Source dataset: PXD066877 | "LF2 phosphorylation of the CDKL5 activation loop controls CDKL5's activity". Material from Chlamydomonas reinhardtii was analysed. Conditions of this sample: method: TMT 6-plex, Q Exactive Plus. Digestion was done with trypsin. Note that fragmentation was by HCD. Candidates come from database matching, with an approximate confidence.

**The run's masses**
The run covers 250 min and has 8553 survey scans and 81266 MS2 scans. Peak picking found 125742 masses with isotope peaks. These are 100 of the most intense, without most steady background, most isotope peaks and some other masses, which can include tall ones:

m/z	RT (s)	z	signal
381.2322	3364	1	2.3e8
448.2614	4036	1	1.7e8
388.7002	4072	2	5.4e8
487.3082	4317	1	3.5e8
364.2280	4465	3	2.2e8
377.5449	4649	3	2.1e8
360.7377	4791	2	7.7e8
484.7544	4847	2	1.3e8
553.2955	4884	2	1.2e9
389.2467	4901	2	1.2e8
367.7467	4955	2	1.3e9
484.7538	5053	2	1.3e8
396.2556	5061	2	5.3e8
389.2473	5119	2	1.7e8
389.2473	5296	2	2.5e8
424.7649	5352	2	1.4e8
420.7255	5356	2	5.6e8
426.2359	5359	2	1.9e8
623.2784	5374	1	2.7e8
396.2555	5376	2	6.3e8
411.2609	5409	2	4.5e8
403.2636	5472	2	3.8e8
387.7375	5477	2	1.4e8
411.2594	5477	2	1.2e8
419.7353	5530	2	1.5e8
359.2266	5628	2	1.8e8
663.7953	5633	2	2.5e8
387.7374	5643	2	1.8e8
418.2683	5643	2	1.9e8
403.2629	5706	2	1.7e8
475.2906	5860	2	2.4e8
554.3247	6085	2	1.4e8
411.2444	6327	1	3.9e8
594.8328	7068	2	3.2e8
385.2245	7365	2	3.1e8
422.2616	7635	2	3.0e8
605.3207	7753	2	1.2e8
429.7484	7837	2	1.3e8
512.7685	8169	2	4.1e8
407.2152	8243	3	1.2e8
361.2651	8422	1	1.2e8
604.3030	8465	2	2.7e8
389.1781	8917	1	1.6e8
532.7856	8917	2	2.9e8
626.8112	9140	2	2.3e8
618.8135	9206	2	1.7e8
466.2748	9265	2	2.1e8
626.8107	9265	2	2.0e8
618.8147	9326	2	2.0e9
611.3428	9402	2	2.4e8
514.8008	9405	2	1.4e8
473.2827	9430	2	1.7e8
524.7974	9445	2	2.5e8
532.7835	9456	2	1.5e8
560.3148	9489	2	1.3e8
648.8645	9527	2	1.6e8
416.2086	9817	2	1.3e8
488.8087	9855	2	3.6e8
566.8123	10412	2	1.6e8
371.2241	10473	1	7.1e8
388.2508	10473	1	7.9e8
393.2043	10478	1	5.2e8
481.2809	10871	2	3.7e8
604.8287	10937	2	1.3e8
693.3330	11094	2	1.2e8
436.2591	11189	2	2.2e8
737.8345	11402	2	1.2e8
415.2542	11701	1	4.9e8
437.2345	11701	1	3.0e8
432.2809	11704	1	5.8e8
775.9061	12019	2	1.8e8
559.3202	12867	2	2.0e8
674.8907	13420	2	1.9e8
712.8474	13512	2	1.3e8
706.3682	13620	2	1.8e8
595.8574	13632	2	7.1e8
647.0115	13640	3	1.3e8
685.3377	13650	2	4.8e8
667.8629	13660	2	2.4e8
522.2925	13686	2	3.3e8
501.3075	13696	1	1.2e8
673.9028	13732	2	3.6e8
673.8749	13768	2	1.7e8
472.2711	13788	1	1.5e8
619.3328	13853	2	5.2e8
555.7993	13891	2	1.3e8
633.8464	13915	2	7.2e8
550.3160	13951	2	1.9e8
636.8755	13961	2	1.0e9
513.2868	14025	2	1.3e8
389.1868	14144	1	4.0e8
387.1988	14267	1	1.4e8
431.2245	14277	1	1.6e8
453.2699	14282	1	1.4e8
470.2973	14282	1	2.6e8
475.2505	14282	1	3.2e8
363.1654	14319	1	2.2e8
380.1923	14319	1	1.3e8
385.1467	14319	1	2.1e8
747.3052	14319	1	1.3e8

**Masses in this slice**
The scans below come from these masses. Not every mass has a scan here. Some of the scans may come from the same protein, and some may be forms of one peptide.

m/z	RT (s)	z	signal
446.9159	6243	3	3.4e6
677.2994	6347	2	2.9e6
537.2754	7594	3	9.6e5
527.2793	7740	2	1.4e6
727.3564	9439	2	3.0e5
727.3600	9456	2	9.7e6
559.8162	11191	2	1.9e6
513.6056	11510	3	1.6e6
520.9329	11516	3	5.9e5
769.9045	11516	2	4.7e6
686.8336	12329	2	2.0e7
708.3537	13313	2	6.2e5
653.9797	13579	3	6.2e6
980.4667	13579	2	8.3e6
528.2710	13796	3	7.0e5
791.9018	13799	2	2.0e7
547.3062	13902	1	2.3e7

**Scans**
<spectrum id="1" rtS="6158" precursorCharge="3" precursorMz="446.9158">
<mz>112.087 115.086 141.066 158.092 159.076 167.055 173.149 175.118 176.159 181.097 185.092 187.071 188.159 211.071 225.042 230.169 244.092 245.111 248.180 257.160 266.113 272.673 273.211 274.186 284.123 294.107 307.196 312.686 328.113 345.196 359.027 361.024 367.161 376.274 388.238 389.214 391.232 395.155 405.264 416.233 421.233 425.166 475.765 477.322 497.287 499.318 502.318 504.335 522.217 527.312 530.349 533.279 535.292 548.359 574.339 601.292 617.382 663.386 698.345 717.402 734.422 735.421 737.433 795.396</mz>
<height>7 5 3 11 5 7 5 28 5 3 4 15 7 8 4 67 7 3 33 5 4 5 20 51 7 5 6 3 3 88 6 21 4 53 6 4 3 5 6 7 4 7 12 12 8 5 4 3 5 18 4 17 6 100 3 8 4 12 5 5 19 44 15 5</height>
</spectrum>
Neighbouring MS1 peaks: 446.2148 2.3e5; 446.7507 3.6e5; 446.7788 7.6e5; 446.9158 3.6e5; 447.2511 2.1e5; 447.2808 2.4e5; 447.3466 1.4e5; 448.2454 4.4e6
Fragment ions: imm(R-17) (112.087), y1-17 (158.092), y1 (175.118), tag ion (230.169), y2-17 (257.160), b3^2 (272.673), y2 (274.186), b4-17^2 (312.686), int PDD (328.113), b2 (388.238), y3 (389.214), int PPDD (425.166), b7^2 (475.765), int PPPDD (522.217), b3-17 (527.312), b8^2 (533.279), y5 (601.292), y6 (698.345), y7 (795.396)
Rank 1: (tmt)-GTRPPPDDVR [0.99]

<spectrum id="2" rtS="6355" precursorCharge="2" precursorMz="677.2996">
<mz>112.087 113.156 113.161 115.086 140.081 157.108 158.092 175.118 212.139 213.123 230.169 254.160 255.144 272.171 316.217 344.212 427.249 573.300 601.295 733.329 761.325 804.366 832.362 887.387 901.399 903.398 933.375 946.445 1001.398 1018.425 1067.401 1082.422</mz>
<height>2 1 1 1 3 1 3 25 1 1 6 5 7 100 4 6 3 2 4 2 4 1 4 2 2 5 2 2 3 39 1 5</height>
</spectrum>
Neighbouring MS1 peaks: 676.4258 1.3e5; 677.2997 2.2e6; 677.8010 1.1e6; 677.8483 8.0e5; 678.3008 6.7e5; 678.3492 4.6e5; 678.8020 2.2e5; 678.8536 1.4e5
Fragment ions: -
Rank 1: not identified

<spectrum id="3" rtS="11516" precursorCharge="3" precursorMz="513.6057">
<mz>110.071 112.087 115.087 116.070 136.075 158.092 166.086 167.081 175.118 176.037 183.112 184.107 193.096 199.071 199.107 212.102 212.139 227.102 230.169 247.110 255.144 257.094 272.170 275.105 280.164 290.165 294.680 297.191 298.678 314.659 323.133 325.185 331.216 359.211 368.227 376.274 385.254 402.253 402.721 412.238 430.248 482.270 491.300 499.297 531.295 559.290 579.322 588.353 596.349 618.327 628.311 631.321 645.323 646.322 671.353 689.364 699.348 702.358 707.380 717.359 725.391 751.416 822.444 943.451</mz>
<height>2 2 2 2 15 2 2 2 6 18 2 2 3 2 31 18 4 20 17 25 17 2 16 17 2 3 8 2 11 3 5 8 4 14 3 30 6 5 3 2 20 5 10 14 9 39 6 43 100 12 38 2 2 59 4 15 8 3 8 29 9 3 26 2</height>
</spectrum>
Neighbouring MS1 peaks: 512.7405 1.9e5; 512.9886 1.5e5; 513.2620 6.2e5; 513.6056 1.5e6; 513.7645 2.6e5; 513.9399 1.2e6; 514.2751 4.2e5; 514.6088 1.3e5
Fragment ions: imm(R-17) (112.087), y1-17 (158.092), y1 (175.118), int PN-28 (184.107), int PE-28 (199.107), int PN (212.102), int PE (227.102), tag ion (230.169), y2-17 (255.144), y2 (272.170), y5-17^2 (290.165), y5^2 (298.678), int PNL (325.185), a1 (331.216), b1 (359.211), y3-17 (368.227), y3 (385.254), a2 (402.253), y7-18^2 (402.721), b2-18 (412.238), b2 (430.248), y4-17 (482.270), y4 (499.297), a3 (531.295), b3 (559.290), y5-17 (579.322), y5 (596.349), a4 (618.327), b4-18 (628.311), b4 (646.322), a5 (689.364), b5-18 (699.348), y6-18 (707.380), b5 (717.359), y6 (725.391), y7 (822.444), b7 (943.451)
Rank 1: (tmt)-EAESAPEPNLPR [0.99]

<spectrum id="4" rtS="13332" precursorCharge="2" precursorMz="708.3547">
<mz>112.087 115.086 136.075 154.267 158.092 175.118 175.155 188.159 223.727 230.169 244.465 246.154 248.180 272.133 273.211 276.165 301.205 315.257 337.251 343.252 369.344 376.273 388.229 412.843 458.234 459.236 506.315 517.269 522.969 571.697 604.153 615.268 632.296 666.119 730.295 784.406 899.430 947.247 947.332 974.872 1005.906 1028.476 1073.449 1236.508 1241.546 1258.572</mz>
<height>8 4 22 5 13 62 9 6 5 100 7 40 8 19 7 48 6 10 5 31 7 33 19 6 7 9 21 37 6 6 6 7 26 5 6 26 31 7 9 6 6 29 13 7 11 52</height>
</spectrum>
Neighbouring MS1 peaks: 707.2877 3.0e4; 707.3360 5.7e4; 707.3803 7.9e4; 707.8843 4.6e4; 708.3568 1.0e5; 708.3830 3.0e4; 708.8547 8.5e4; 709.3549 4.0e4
Fragment ions: imm(R-17) (112.087), imm(Y) (136.075), y1-17 (158.092), y1 (175.118), tag ion (230.169), y2-17 (272.133), a1 (315.257), b1 (343.252), y3 (388.229), b2 (506.315), y4 (517.269), y5-17 (615.268), y5 (632.296), y6-17 (730.295), b4 (784.406), b5 (899.430), b6 (1028.476), y8 (1073.449)
Rank 1: (tmt)-LYYDDEVNR [0.99]

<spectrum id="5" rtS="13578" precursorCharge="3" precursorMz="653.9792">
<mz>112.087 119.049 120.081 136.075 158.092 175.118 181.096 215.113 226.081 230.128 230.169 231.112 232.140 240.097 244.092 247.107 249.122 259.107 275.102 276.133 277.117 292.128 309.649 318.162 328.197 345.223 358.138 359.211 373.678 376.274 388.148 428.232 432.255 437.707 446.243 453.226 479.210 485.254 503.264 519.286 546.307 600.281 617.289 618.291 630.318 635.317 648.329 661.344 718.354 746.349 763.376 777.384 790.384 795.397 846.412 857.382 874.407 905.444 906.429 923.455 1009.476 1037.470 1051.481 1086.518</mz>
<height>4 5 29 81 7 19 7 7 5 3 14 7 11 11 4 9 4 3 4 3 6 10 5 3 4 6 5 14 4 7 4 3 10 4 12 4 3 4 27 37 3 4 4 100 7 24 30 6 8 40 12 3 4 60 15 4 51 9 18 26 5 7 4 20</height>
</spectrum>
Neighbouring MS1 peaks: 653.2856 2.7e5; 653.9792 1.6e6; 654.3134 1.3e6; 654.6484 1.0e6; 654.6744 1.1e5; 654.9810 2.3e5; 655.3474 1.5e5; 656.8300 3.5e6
Fragment ions: imm(R-17) (112.087), imm(F) (120.081), imm(Y) (136.075), y1-17 (158.092), y1 (175.118), y2-17 (215.113), tag ion (230.169), y2 (232.140), int DQ (244.092), int FE-28 (249.122), int FE-18 (259.107), int QF (276.133), int FE (277.117), int QY (292.128), y3-17 (328.197), y3 (345.223), b1 (359.211), int SGDQ (388.148), b2-18 (428.232), y4 (432.255), b2 (446.243), y8-18^2 (453.226), b3-18 (485.254), b3 (503.264), y5 (519.286), b4-18 (600.281), b4 (618.291), y6-18 (630.318), y6 (648.329), a5 (718.354), b5 (746.349), y7-18 (777.384), y7 (795.397), a6 (846.412), b6-17 (857.382), b6 (874.407), y8-18 (905.444), y8-17 (906.429), y8 (923.455), a7 (1009.476), b7 (1037.470), y9 (1086.518)
Rank 1: (tmt)-ESGDQQYQFESSLGR [0.99]

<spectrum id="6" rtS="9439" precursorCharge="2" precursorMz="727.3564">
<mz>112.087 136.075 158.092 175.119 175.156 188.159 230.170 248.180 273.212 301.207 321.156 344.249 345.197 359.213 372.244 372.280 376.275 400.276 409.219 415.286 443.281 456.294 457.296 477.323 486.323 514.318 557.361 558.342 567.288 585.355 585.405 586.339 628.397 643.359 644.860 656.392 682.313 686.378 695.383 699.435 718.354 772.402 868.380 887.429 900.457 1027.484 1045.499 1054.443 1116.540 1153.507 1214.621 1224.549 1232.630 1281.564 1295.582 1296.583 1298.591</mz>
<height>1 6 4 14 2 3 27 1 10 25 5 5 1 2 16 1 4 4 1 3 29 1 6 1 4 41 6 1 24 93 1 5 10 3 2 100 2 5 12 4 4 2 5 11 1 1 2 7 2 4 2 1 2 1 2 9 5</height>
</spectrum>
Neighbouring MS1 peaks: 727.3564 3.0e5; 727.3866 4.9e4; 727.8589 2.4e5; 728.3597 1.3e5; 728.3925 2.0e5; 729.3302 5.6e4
Fragment ions: imm(R-17) (112.087), imm(Y) (136.075), y1-17 (158.092), y1 (175.119), tag ion (230.170), a1 (273.212), b1 (301.207), y2-17 (321.156), a2 (372.280), b2 (400.276), y3 (409.219), b3 (457.296), a4 (558.342), y5 (567.288), b4 (586.339), b5 (643.359), y6 (682.313), parent-18^2 (718.354), b6 (772.402), y8 (868.380), b7 (887.429), b9-18 (1027.484), b9 (1045.499), y10 (1054.443), b10 (1116.540), y11 (1153.507)
Rank 1: (tmt)-AVGEGEDGTAYR [0.99]

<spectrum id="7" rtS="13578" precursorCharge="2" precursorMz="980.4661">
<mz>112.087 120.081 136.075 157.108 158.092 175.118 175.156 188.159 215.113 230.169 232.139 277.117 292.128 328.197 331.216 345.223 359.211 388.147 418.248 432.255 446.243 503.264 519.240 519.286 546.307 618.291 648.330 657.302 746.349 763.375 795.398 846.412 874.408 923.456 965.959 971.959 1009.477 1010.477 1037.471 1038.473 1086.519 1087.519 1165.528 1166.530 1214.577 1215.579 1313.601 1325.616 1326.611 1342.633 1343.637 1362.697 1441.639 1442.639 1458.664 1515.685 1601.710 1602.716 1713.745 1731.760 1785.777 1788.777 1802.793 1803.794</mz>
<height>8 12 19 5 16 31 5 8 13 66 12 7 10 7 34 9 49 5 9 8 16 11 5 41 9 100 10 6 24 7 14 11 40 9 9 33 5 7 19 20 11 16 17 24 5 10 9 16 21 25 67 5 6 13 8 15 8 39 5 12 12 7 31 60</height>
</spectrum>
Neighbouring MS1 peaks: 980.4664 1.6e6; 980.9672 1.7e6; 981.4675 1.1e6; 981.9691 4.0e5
Same neutral mass as scan 5, in a different charge state and at about the same time. Recurring here: that scan's y2, y3, y4, y5, y6, y7, y8 and y9.
Fragment ions: imm(R-17) (112.087), imm(F) (120.081), imm(Y) (136.075), y1-18 (157.108), y1-17 (158.092), y1 (175.118), y2-17 (215.113), tag ion (230.169), y2 (232.139), int FE (277.117), int QY (292.128), y3-17 (328.197), a1 (331.216), y3 (345.223), b1 (359.211), int SGDQ (388.147), a2 (418.248), y4 (432.255), b2 (446.243), b3 (503.264), y5 (519.286), b4 (618.291), y6 (648.330), b5 (746.349), y7 (795.398), a6 (846.412), b6 (874.408), y8 (923.456), a7 (1009.477), b7 (1037.471), b7 M+1 (1038.473), y9 (1086.519), b8 (1165.528), b8 M+1 (1166.530), y10 (1214.577), y11-17 (1325.616), y11-17 M+1 (1326.611), y11 (1342.633), b10 (1441.639), y14 (1601.710)
Rank 1: (tmt)-ESGDQQYQFESSLGR [0.99]

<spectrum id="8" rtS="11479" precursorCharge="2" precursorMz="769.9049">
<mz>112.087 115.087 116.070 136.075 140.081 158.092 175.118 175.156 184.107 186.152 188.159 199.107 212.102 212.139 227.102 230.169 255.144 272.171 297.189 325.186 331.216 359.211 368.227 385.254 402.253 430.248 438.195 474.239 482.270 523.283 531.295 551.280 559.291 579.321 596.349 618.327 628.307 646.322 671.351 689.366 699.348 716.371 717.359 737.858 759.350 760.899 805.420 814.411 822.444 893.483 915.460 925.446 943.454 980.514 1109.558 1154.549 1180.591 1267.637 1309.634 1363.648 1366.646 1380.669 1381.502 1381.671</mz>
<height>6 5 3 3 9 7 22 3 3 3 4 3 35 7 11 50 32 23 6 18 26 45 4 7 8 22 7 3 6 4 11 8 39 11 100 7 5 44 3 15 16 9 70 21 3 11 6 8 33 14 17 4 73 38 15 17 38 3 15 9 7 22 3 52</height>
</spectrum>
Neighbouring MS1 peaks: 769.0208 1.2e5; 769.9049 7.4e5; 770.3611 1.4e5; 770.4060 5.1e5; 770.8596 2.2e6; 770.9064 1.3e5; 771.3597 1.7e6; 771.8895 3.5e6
The same neutral mass as scan 3, in a different charge state. Shared peaks include that scan's b4, b5, b7, y1, y2, y3, y5 and y7.
Fragment ions: imm(R-17) (112.087), y1-17 (158.092), y1 (175.118), int PN-28 (184.107), int PE-28 (199.107), int PN (212.102), int PE (227.102), tag ion (230.169), y2-17 (255.144), y2 (272.171), int PNL (325.186), a1 (331.216), b1 (359.211), y3-17 (368.227), y3 (385.254), a2 (402.253), b2 (430.248), int PEPN (438.195), y4-17 (482.270), a3 (531.295), int PEPNL (551.280), b3 (559.291), y5-17 (579.321), y5 (596.349), a4 (618.327), b4-18 (628.307), b4 (646.322), a5 (689.366), b5-18 (699.348), b5 (717.359), parent-18^2 (760.899), y7-17 (805.420), b6 (814.411), y7 (822.444), y8 (893.483), a7 (915.460), b7-18 (925.446), b7 (943.454), y9 (980.514), y10 (1109.558), b9 (1154.549), y11 (1180.591), b10 (1267.637)
Rank 1: (tmt)-EAESAPEPNLPR [0.99]

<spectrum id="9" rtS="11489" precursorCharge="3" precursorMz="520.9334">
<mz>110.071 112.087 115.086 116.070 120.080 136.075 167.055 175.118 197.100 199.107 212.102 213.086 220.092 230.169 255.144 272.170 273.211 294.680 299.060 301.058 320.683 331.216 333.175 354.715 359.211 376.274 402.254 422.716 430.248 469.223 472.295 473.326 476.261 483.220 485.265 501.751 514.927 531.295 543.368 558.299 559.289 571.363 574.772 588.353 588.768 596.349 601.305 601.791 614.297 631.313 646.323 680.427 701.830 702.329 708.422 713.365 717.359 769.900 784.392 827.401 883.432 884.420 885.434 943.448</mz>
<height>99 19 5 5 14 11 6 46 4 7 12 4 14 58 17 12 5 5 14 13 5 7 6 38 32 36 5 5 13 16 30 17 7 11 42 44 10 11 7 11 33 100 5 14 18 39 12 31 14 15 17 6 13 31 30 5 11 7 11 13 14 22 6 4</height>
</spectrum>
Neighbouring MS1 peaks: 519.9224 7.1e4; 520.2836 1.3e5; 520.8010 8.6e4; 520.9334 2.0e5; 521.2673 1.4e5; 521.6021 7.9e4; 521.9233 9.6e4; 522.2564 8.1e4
Against scan 3, this peptide measures about 21.98 Da heavier. The peaks in common include that scan's b1, b2, b3, b4, b5, y1, y2 and y5.
Fragment ions: imm(R-17) (112.087), y1 (175.118), tag ion (230.169), y2-17 (255.144), y2 (272.170), a1 (331.216), b1 (359.211), a2 (402.254), y7^2 (422.716), b2 (430.248), y9^2 (501.751), parent-18^3 (514.927), a3 (531.295), b3 (559.289), y5 (596.349), y11^2 (601.791), b4 (646.323), b5 (717.359), y7-17 (827.401)
Rank 1: (tmt)-EAESAPEPNLPR with a sodium ion in place of a proton (+21.982 Da); the site is not settled [0.90]

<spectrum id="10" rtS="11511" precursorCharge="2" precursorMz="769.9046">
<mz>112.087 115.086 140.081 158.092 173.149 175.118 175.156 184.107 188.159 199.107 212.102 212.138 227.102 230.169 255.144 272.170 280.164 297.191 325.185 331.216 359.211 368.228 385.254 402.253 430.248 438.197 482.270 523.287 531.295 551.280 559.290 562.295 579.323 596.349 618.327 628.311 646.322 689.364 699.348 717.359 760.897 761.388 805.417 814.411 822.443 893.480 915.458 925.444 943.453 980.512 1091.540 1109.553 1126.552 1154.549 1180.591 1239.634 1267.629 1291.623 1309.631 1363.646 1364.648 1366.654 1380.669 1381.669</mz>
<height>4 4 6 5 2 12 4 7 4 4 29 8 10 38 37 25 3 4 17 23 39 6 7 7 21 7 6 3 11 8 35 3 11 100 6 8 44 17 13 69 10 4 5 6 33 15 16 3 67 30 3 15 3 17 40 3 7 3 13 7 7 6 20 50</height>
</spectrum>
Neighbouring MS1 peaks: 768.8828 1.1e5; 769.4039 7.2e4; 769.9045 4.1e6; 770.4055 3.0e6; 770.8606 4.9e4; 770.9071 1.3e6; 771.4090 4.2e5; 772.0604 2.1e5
Same precursor as scan 8. Shared peaks include that scan's y2, y3, y5, y7, y8, y9, y10 and y11.
Fragment ions: imm(R-17) (112.087), y1-17 (158.092), y1 (175.118), int PN-28 (184.107), int PE-28 (199.107), int PN (212.102), int PE (227.102), tag ion (230.169), y2-17 (255.144), y2 (272.170), int PNL (325.185), a1 (331.216), b1 (359.211), y3-17 (368.228), y3 (385.254), a2 (402.253), b2 (430.248), int PEPN (438.197), y4-17 (482.270), a3 (531.295), int PEPNL (551.280), b3 (559.290), y5-17 (579.323), y5 (596.349), a4 (618.327), b4-18 (628.311), b4 (646.322), a5 (689.364), b5-18 (699.348), b5 (717.359), parent-18^2 (760.897), parent-17^2 (761.388), y7-17 (805.417), b6 (814.411), y7 (822.443), y8 (893.480), a7 (915.458), b7-18 (925.444), b7 (943.453), y9 (980.512), y10-18 (1091.540), y10 (1109.553), a9 (1126.552), b9 (1154.549), y11 (1180.591), a10 (1239.634), b10 (1267.629)
Rank 1: (tmt)-EAESAPEPNLPR [0.99]

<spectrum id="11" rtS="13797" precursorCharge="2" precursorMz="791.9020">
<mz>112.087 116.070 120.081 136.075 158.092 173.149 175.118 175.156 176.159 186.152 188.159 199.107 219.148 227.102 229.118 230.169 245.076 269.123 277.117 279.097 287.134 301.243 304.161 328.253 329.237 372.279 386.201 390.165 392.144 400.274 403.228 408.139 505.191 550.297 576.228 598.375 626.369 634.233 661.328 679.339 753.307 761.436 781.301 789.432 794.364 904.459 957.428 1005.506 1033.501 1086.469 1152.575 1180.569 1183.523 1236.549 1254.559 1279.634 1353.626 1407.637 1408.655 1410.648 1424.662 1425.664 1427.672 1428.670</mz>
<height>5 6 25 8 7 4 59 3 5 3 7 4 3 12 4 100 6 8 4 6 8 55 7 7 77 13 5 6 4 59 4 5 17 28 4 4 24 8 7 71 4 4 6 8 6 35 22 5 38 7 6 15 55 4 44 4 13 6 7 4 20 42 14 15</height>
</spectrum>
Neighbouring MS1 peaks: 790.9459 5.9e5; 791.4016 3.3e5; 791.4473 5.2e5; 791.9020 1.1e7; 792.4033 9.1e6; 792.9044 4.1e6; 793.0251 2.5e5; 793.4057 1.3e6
Fragment ions: imm(R-17) (112.087), imm(F) (120.081), imm(Y) (136.075), y1-17 (158.092), y1 (175.118), int PE-28 (199.107), int PE (227.102), int VE (229.118), tag ion (230.169), int DE (245.076), int EF (277.117), int YD (279.097), y2-17 (287.134), a1 (301.243), y2 (304.161), b1 (329.237), a2 (372.279), y3-17 (386.201), int PEY (390.165), int DEF (392.144), b2 (400.274), y3 (403.228), int EYD (408.139), int PEYD (505.191), y4 (550.297), a4 (598.375), b4 (626.369), int PEYDE (634.233), y5-18 (661.328), y5 (679.339), a5 (761.436), int PEYDEF (781.301), b5 (789.432), y6 (794.364), b6 (904.459), y7 (957.428), a7 (1005.506), b7 (1033.501), y8 (1086.469), a8 (1152.575), b8 (1180.569), y9 (1183.523), y10-18 (1236.549), y10 (1254.559), b9 (1279.634)
Rank 1: (tmt)-VAPEYDEFVER [0.99]

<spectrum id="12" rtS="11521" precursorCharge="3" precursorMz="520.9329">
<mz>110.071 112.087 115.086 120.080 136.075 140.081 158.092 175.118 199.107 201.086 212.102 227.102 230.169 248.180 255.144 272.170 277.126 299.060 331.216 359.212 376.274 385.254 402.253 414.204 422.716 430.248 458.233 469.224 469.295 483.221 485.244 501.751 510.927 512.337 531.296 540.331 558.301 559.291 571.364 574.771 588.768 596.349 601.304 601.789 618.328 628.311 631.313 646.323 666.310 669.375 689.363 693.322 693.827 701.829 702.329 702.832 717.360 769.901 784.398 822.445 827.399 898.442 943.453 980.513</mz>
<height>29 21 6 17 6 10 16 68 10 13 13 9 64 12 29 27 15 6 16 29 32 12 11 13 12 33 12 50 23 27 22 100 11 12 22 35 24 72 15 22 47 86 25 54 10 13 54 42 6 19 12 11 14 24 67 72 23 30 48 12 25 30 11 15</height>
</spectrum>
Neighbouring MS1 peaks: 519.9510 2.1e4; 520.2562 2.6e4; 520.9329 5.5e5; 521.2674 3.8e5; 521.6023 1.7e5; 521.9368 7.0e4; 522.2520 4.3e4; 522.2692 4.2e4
The same precursor as scan 9. Recurring here: scan 9's b4, b5, y1, y2, y5, y7^2, y9^2 and y11^2.
Fragment ions: imm(R-17) (112.087), y1-17 (158.092), y1 (175.118), int AE (201.086), int PN (212.102), tag ion (230.169), y2-17 (255.144), y2 (272.170), a1 (331.216), b1 (359.212), y3 (385.254), a2 (402.253), y7-17^2 (414.204), y7^2 (422.716), b2 (430.248), y8^2 (458.233), y9^2 (501.751), a3 (531.296), b3 (559.291), y5 (596.349), y11^2 (601.789), a4 (618.328), b4-18 (628.311), b4 (646.323), a5 (689.363), b5 (717.360), y7-17 (827.399), y8-17 (898.442)
Rank 1: (tmt)-EAESAPEPNLPR + a sodium ion in place of a proton (+21.982 Da) (site open) [0.90]

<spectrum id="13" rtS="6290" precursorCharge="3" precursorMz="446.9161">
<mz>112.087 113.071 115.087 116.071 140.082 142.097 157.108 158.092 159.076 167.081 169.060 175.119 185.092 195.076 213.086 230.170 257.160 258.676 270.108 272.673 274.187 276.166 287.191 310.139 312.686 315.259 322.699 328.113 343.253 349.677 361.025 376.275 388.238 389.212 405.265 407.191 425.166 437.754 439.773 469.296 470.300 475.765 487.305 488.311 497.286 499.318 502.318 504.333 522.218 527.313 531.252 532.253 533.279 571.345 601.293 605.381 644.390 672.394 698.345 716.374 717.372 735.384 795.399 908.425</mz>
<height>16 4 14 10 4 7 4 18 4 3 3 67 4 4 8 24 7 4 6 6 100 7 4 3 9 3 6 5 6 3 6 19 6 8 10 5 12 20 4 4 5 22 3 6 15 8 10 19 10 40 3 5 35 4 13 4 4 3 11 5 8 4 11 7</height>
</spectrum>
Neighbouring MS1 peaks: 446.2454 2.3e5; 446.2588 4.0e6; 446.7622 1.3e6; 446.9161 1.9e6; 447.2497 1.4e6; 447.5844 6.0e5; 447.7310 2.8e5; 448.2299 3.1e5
The same precursor as scan 1, but 2 min later. Recurring here: that scan's b7^2, b8^2, y1, y2, y3, y5, y6 and y7.
Fragment ions: imm(R-17) (112.087), y1-18 (157.108), y1-17 (158.092), y1 (175.119), int PD-28 (185.092), int PD (213.086), tag ion (230.170), y2-17 (257.160), b3^2 (272.673), y2 (274.187), b1 (287.191), int PPD (310.139), b4-17^2 (312.686), int PDD (328.113), y6^2 (349.677), b2 (388.238), y3 (389.212), int PPPD (407.191), int PPDD (425.166), b7^2 (475.765), int PPPDD (522.218), b3-17 (527.313), b8^2 (533.279), y5 (601.293), y6 (698.345), y7 (795.399)
Rank 1: (tmt)-GTRPPPDDVR [0.99]

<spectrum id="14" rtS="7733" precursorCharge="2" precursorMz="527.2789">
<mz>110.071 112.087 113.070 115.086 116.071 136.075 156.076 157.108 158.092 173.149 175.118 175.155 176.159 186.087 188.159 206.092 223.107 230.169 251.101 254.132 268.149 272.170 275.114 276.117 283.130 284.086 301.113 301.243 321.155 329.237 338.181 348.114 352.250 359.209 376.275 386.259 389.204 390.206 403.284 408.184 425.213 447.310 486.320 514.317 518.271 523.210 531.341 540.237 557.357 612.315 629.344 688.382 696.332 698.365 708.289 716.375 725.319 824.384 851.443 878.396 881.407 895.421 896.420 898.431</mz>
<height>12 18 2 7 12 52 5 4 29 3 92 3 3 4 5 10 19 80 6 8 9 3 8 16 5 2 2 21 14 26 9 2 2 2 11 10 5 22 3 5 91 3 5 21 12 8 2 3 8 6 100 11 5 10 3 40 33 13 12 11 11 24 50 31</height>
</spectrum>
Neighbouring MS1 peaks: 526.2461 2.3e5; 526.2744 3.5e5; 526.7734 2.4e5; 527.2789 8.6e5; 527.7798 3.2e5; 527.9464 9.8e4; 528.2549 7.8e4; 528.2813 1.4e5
Fragment ions: imm(R-17) (112.087), imm(Y) (136.075), y1-18 (157.108), y1-17 (158.092), y1 (175.118), int GQ (186.087), int SY-28 (223.107), tag ion (230.169), int SY (251.101), int GQD (301.113), a1 (301.243), y2-17 (321.155), b1 (329.237), y2 (338.181), b2 (386.259), y3-17 (408.184), y3 (425.213), a3 (486.320), b3 (514.317), parent-18^2 (518.271), y4-17 (523.210), y4 (540.237), b4-17 (612.315), b4 (629.344), a5 (688.382), b5-18 (698.365), y6-17 (708.289), b5 (716.375), y6 (725.319)
Rank 1: (tmt)-VGQDSYR [0.99]

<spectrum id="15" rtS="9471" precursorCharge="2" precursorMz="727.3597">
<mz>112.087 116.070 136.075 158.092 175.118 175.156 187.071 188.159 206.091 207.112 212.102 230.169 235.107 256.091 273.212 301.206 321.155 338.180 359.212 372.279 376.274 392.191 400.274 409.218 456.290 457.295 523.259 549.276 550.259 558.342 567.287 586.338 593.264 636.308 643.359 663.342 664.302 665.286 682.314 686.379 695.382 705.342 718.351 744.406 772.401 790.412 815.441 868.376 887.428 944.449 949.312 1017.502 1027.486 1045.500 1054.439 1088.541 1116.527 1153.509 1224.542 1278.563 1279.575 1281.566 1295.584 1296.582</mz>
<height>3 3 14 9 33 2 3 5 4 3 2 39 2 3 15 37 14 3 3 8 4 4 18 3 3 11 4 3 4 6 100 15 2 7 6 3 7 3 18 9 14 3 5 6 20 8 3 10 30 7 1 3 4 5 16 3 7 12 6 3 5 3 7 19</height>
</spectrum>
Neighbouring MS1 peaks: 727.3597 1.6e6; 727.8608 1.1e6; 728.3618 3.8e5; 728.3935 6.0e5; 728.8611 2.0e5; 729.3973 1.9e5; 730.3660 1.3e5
The same precursor as scan 6. Shared peaks include scan 6's b10, y1, y3, y5, y6, y8, y10 and y11.
Fragment ions: imm(R-17) (112.087), imm(Y) (136.075), y1-17 (158.092), y1 (175.118), int GE (187.071), int AY-28 (207.112), tag ion (230.169), int AY (235.107), a1 (273.212), b1 (301.206), y2-17 (321.155), y2 (338.180), a2 (372.279), y3-17 (392.191), b2 (400.274), y3 (409.218), b3 (457.295), y5-18 (549.276), y5-17 (550.259), a4 (558.342), y5 (567.287), b4 (586.338), b5 (643.359), y6-18 (664.302), y6-17 (665.286), y6 (682.314), parent-18^2 (718.351), a6 (744.406), b6 (772.401), y8 (868.376), b7 (887.428), b8 (944.449), a9 (1017.502), b9-18 (1027.486), b9 (1045.500), y10 (1054.439), a10 (1088.541), b10 (1116.527), y11 (1153.509)
Rank 1: (tmt)-AVGEGEDGTAYR [0.99]

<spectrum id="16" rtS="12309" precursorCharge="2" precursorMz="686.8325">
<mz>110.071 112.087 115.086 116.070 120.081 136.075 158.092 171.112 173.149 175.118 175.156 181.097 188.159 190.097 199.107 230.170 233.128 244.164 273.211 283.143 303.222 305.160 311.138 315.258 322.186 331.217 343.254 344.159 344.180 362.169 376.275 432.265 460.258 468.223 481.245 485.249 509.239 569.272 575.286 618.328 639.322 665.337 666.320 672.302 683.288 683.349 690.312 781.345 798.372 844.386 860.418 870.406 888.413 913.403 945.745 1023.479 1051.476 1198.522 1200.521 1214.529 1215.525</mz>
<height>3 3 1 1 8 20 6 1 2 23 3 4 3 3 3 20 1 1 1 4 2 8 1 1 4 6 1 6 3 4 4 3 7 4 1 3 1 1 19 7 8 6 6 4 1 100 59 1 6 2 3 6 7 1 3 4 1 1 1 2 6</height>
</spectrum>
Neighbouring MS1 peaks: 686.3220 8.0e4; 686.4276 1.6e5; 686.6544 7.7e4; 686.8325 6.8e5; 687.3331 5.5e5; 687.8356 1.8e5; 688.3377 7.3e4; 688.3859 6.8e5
Fragment ions: imm(R-17) (112.087), imm(F) (120.081), imm(Y) (136.075), y1-17 (158.092), int PT-28 (171.112), y1 (175.118), int PT-18 (181.097), int PT (199.107), tag ion (230.170), int YF-28 (283.143), a1 (303.222), y2-17 (305.160), int YF (311.138), y2 (322.186), b1 (331.217), int PTY-18 (344.159), int PTY (362.169), a2 (432.265), b2 (460.258), y3-17 (468.223), y3 (485.249), int PTYF (509.239), y4-17 (569.272), b3 (575.286), y5-18 (665.337), y5-17 (666.320), b4-18 (672.302), y5 (683.349), b4 (690.312), y6-17 (781.345), y6 (798.372), a6 (860.418), b6-18 (870.406), b6 (888.413), y7 (913.403), a7 (1023.479), b7 (1051.476)
Rank 1: (tmt)-TEDDPTYFR [0.99]

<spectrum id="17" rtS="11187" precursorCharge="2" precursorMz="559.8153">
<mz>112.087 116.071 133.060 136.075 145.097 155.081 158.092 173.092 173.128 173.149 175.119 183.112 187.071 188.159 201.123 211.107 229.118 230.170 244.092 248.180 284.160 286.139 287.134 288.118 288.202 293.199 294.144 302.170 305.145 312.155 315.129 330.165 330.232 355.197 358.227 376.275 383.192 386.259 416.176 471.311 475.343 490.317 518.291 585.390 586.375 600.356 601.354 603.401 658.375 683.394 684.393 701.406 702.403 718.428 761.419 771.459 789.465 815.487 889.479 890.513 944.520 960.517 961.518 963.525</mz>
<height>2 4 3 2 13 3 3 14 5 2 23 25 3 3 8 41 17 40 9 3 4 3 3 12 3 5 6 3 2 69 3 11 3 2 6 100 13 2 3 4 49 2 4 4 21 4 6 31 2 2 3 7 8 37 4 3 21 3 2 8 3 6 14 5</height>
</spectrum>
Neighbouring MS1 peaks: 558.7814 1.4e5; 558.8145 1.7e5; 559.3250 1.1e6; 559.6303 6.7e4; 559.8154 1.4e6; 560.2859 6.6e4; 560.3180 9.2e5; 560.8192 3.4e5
Fragment ions: int TA-28 (145.097), int TA-18 (155.081), int TA (173.092), int AD (187.071), a2 (201.123), b2-18 (211.107), b2 (229.118), tag ion (230.170), int DQ (244.092), int TAD (288.118), a3 (302.170), b3-18 (312.155), int ADQ (315.129), b3 (330.165), y1 (376.275), b4-18 (383.192), int TADQ (416.176), y2 (475.343), y3-18 (585.390), y3-17 (586.375), y3 (603.401), y4-17 (701.406), y4 (718.428), y5-18 (771.459), y5 (789.465), y6 (890.513)
Rank 1: (ac)-SVTADQVK(tmt) [0.99]

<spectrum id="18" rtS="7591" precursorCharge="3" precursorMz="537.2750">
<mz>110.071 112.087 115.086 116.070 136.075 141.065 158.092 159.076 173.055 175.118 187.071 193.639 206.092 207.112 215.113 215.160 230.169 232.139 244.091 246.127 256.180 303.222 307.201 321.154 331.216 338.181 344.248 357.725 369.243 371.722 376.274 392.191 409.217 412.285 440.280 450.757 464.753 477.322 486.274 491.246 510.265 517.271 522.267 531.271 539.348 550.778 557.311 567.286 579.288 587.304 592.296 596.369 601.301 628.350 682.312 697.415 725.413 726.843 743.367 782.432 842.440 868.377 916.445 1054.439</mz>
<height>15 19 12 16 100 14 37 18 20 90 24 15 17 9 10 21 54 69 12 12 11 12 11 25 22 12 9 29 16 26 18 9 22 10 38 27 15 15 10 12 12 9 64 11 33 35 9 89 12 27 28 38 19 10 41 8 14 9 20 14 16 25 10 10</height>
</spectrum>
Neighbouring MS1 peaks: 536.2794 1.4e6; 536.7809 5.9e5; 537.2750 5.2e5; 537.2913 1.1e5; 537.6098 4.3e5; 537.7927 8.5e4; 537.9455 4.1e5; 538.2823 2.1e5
Compared with scan 15, the neutral mass is about 156.10 Da heavier. The peaks in common include that scan's y1, y2, y3, y5, y6, y8 and y10.
Fragment ions: imm(R-17) (112.087), imm(Y) (136.075), int GT-18 (141.065), y1-17 (158.092), int GT (159.076), int DG (173.055), y1 (175.118), int GE (187.071), b1^2 (193.639), tag ion (230.169), int GEG (244.091), b4^2 (307.201), y2-17 (321.154), y2 (338.181), b5^2 (371.722), y3-17 (392.191), y3 (409.217), b2-17 (440.280), b7^2 (464.753), y4 (510.265), b8^2 (522.267), parent-18^3 (531.271), b3-17 (539.348), b9^2 (550.778), y5 (567.286), b10-18^2 (592.296), b4-17 (596.369), b10^2 (601.301), y6 (682.312), b5-17 (725.413), b6-17 (782.432), y8 (868.377), y10 (1054.439)
Rank 1: (tmt)-RAVGEGEDGTAYR [0.99]
Probably co-isolated: (tmt)-TPEAVDGR (2+, m/z 537.29): y2 (232.139), y5 (517.271), b3 (557.311), b4 (628.350), y7 (743.367), b6 (842.440)

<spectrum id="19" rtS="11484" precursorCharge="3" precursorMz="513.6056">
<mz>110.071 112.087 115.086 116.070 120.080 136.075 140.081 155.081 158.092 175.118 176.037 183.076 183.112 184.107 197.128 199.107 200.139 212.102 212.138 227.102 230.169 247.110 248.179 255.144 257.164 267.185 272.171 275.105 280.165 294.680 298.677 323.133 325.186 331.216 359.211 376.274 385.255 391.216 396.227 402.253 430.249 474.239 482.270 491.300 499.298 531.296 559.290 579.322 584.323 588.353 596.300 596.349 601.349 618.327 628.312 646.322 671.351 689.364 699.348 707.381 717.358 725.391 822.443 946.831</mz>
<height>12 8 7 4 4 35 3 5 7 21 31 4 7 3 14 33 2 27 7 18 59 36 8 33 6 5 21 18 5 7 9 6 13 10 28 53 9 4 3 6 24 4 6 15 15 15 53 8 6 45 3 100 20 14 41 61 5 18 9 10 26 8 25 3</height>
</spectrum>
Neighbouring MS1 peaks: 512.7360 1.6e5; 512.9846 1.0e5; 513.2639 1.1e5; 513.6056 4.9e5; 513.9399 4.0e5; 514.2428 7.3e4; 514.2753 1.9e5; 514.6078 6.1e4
Same neutral mass as scan 8, at another charge and at about the same time. Recurring here: that scan's b3, b4, b5, y1, y2, y3, y5 and y7.
Fragment ions: imm(R-17) (112.087), y1-17 (158.092), y1 (175.118), int PN-28 (184.107), int PE-28 (199.107), int PN (212.102), int PE (227.102), tag ion (230.169), y2-17 (255.144), y2 (272.171), y5^2 (298.677), int PNL (325.186), a1 (331.216), b1 (359.211), y3 (385.255), a2 (402.253), b2 (430.249), y4-17 (482.270), y4 (499.298), a3 (531.296), b3 (559.290), y5-17 (579.322), y5 (596.349), a4 (618.327), b4-18 (628.312), b4 (646.322), a5 (689.364), b5-18 (699.348), y6-18 (707.381), b5 (717.358), y6 (725.391), y7 (822.443)
Rank 1: (tmt)-EAESAPEPNLPR [0.99]

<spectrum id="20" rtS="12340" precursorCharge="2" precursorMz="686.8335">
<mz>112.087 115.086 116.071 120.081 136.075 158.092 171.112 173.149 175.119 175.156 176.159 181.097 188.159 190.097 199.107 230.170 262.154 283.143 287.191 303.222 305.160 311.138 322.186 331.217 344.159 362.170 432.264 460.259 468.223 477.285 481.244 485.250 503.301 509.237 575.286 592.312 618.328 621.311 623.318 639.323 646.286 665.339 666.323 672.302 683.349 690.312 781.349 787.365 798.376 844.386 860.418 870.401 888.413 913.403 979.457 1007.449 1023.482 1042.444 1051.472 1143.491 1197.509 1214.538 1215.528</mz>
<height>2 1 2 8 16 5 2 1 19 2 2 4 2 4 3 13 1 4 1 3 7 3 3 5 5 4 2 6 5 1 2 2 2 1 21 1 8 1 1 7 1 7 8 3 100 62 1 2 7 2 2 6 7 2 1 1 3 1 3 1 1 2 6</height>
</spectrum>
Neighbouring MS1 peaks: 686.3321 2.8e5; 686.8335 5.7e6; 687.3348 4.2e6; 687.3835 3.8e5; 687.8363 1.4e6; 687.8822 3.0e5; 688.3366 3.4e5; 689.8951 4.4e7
The same precursor as scan 16. Recurring here: scan 16's b6, b7, y1, y2, y3, y5, y6 and y7.
Fragment ions: imm(R-17) (112.087), imm(F) (120.081), imm(Y) (136.075), y1-17 (158.092), int PT-28 (171.112), y1 (175.119), int PT-18 (181.097), int PT (199.107), tag ion (230.170), int YF-28 (283.143), a1 (303.222), y2-17 (305.160), int YF (311.138), y2 (322.186), b1 (331.217), int PTY-18 (344.159), int PTY (362.170), a2 (432.264), b2 (460.259), y3-17 (468.223), y3 (485.250), int PTYF (509.237), b3 (575.286), y5-18 (665.339), y5-17 (666.323), b4-18 (672.302), y5 (683.349), b4 (690.312), y6-17 (781.349), b5 (787.365), y6 (798.376), a6 (860.418), b6-18 (870.401), b6 (888.413), y7 (913.403), a7 (1023.482), y8 (1042.444), b7 (1051.472)
Rank 1: (tmt)-TEDDPTYFR [0.99]

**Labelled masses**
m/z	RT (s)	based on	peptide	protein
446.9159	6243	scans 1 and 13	(tmt)-GTRPPPDDVR	Uncharacterized protein (A8IKV8)
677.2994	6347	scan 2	unlabelled	-
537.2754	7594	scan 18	(tmt)-RAVGEGEDGTAYR	Uncharacterized protein (A8IKV8)
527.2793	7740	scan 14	(tmt)-VGQDSYR	Uncharacterized protein (A8IKV8)
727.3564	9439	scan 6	(tmt)-AVGEGEDGTAYR	Uncharacterized protein (A8IKV8)
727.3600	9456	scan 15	(tmt)-AVGEGEDGTAYR	Uncharacterized protein (A8IKV8)
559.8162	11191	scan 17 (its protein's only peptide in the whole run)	(ac)-SVTADQVK(tmt)	Bola-like protein (A0A2K3DWL9) (rests on one peptide)
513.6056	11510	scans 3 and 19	(tmt)-EAESAPEPNLPR	Uncharacterized protein (A8IKV8)
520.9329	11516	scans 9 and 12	(tmt)-EAESAPEPNLPR with a sodium ion in place of a proton (+21.982 Da) (unlocalised)	Uncharacterized protein (A8IKV8)
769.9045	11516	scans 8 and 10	(tmt)-EAESAPEPNLPR	Uncharacterized protein (A8IKV8)
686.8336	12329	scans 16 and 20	(tmt)-TEDDPTYFR	Uncharacterized protein (A8IKV8)
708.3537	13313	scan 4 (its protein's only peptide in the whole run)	(tmt)-LYYDDEVNR	SRCR domain-containing protein (A0A2K3DBQ4) (rests on one peptide)
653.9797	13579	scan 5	(tmt)-ESGDQQYQFESSLGR	Uncharacterized protein (A8IKV8)
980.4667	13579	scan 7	(tmt)-ESGDQQYQFESSLGR	Uncharacterized protein (A8IKV8)
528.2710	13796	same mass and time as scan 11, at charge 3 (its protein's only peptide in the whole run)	(tmt)-VAPEYDEFVER	Thiaminase-2/PQQC domain-containing protein (A0A2K3DFF7) (rests on one peptide)
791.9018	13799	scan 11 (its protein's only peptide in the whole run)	(tmt)-VAPEYDEFVER	Thiaminase-2/PQQC domain-containing protein (A0A2K3DFF7) (rests on one peptide)
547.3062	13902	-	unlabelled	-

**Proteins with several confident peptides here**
- Scans 1, 3, 5, 6, 7, 8, 9, 10, 12, 13, 14, 15, 16, 18, 19 and 20: 7 peptides of Uncharacterized protein (CHLRE_12g511750v5, A8IKV8). These scans cover residues 98-110, 144-153, 156-167, 179-193, 197-203 and 221-229 of its 287 residues.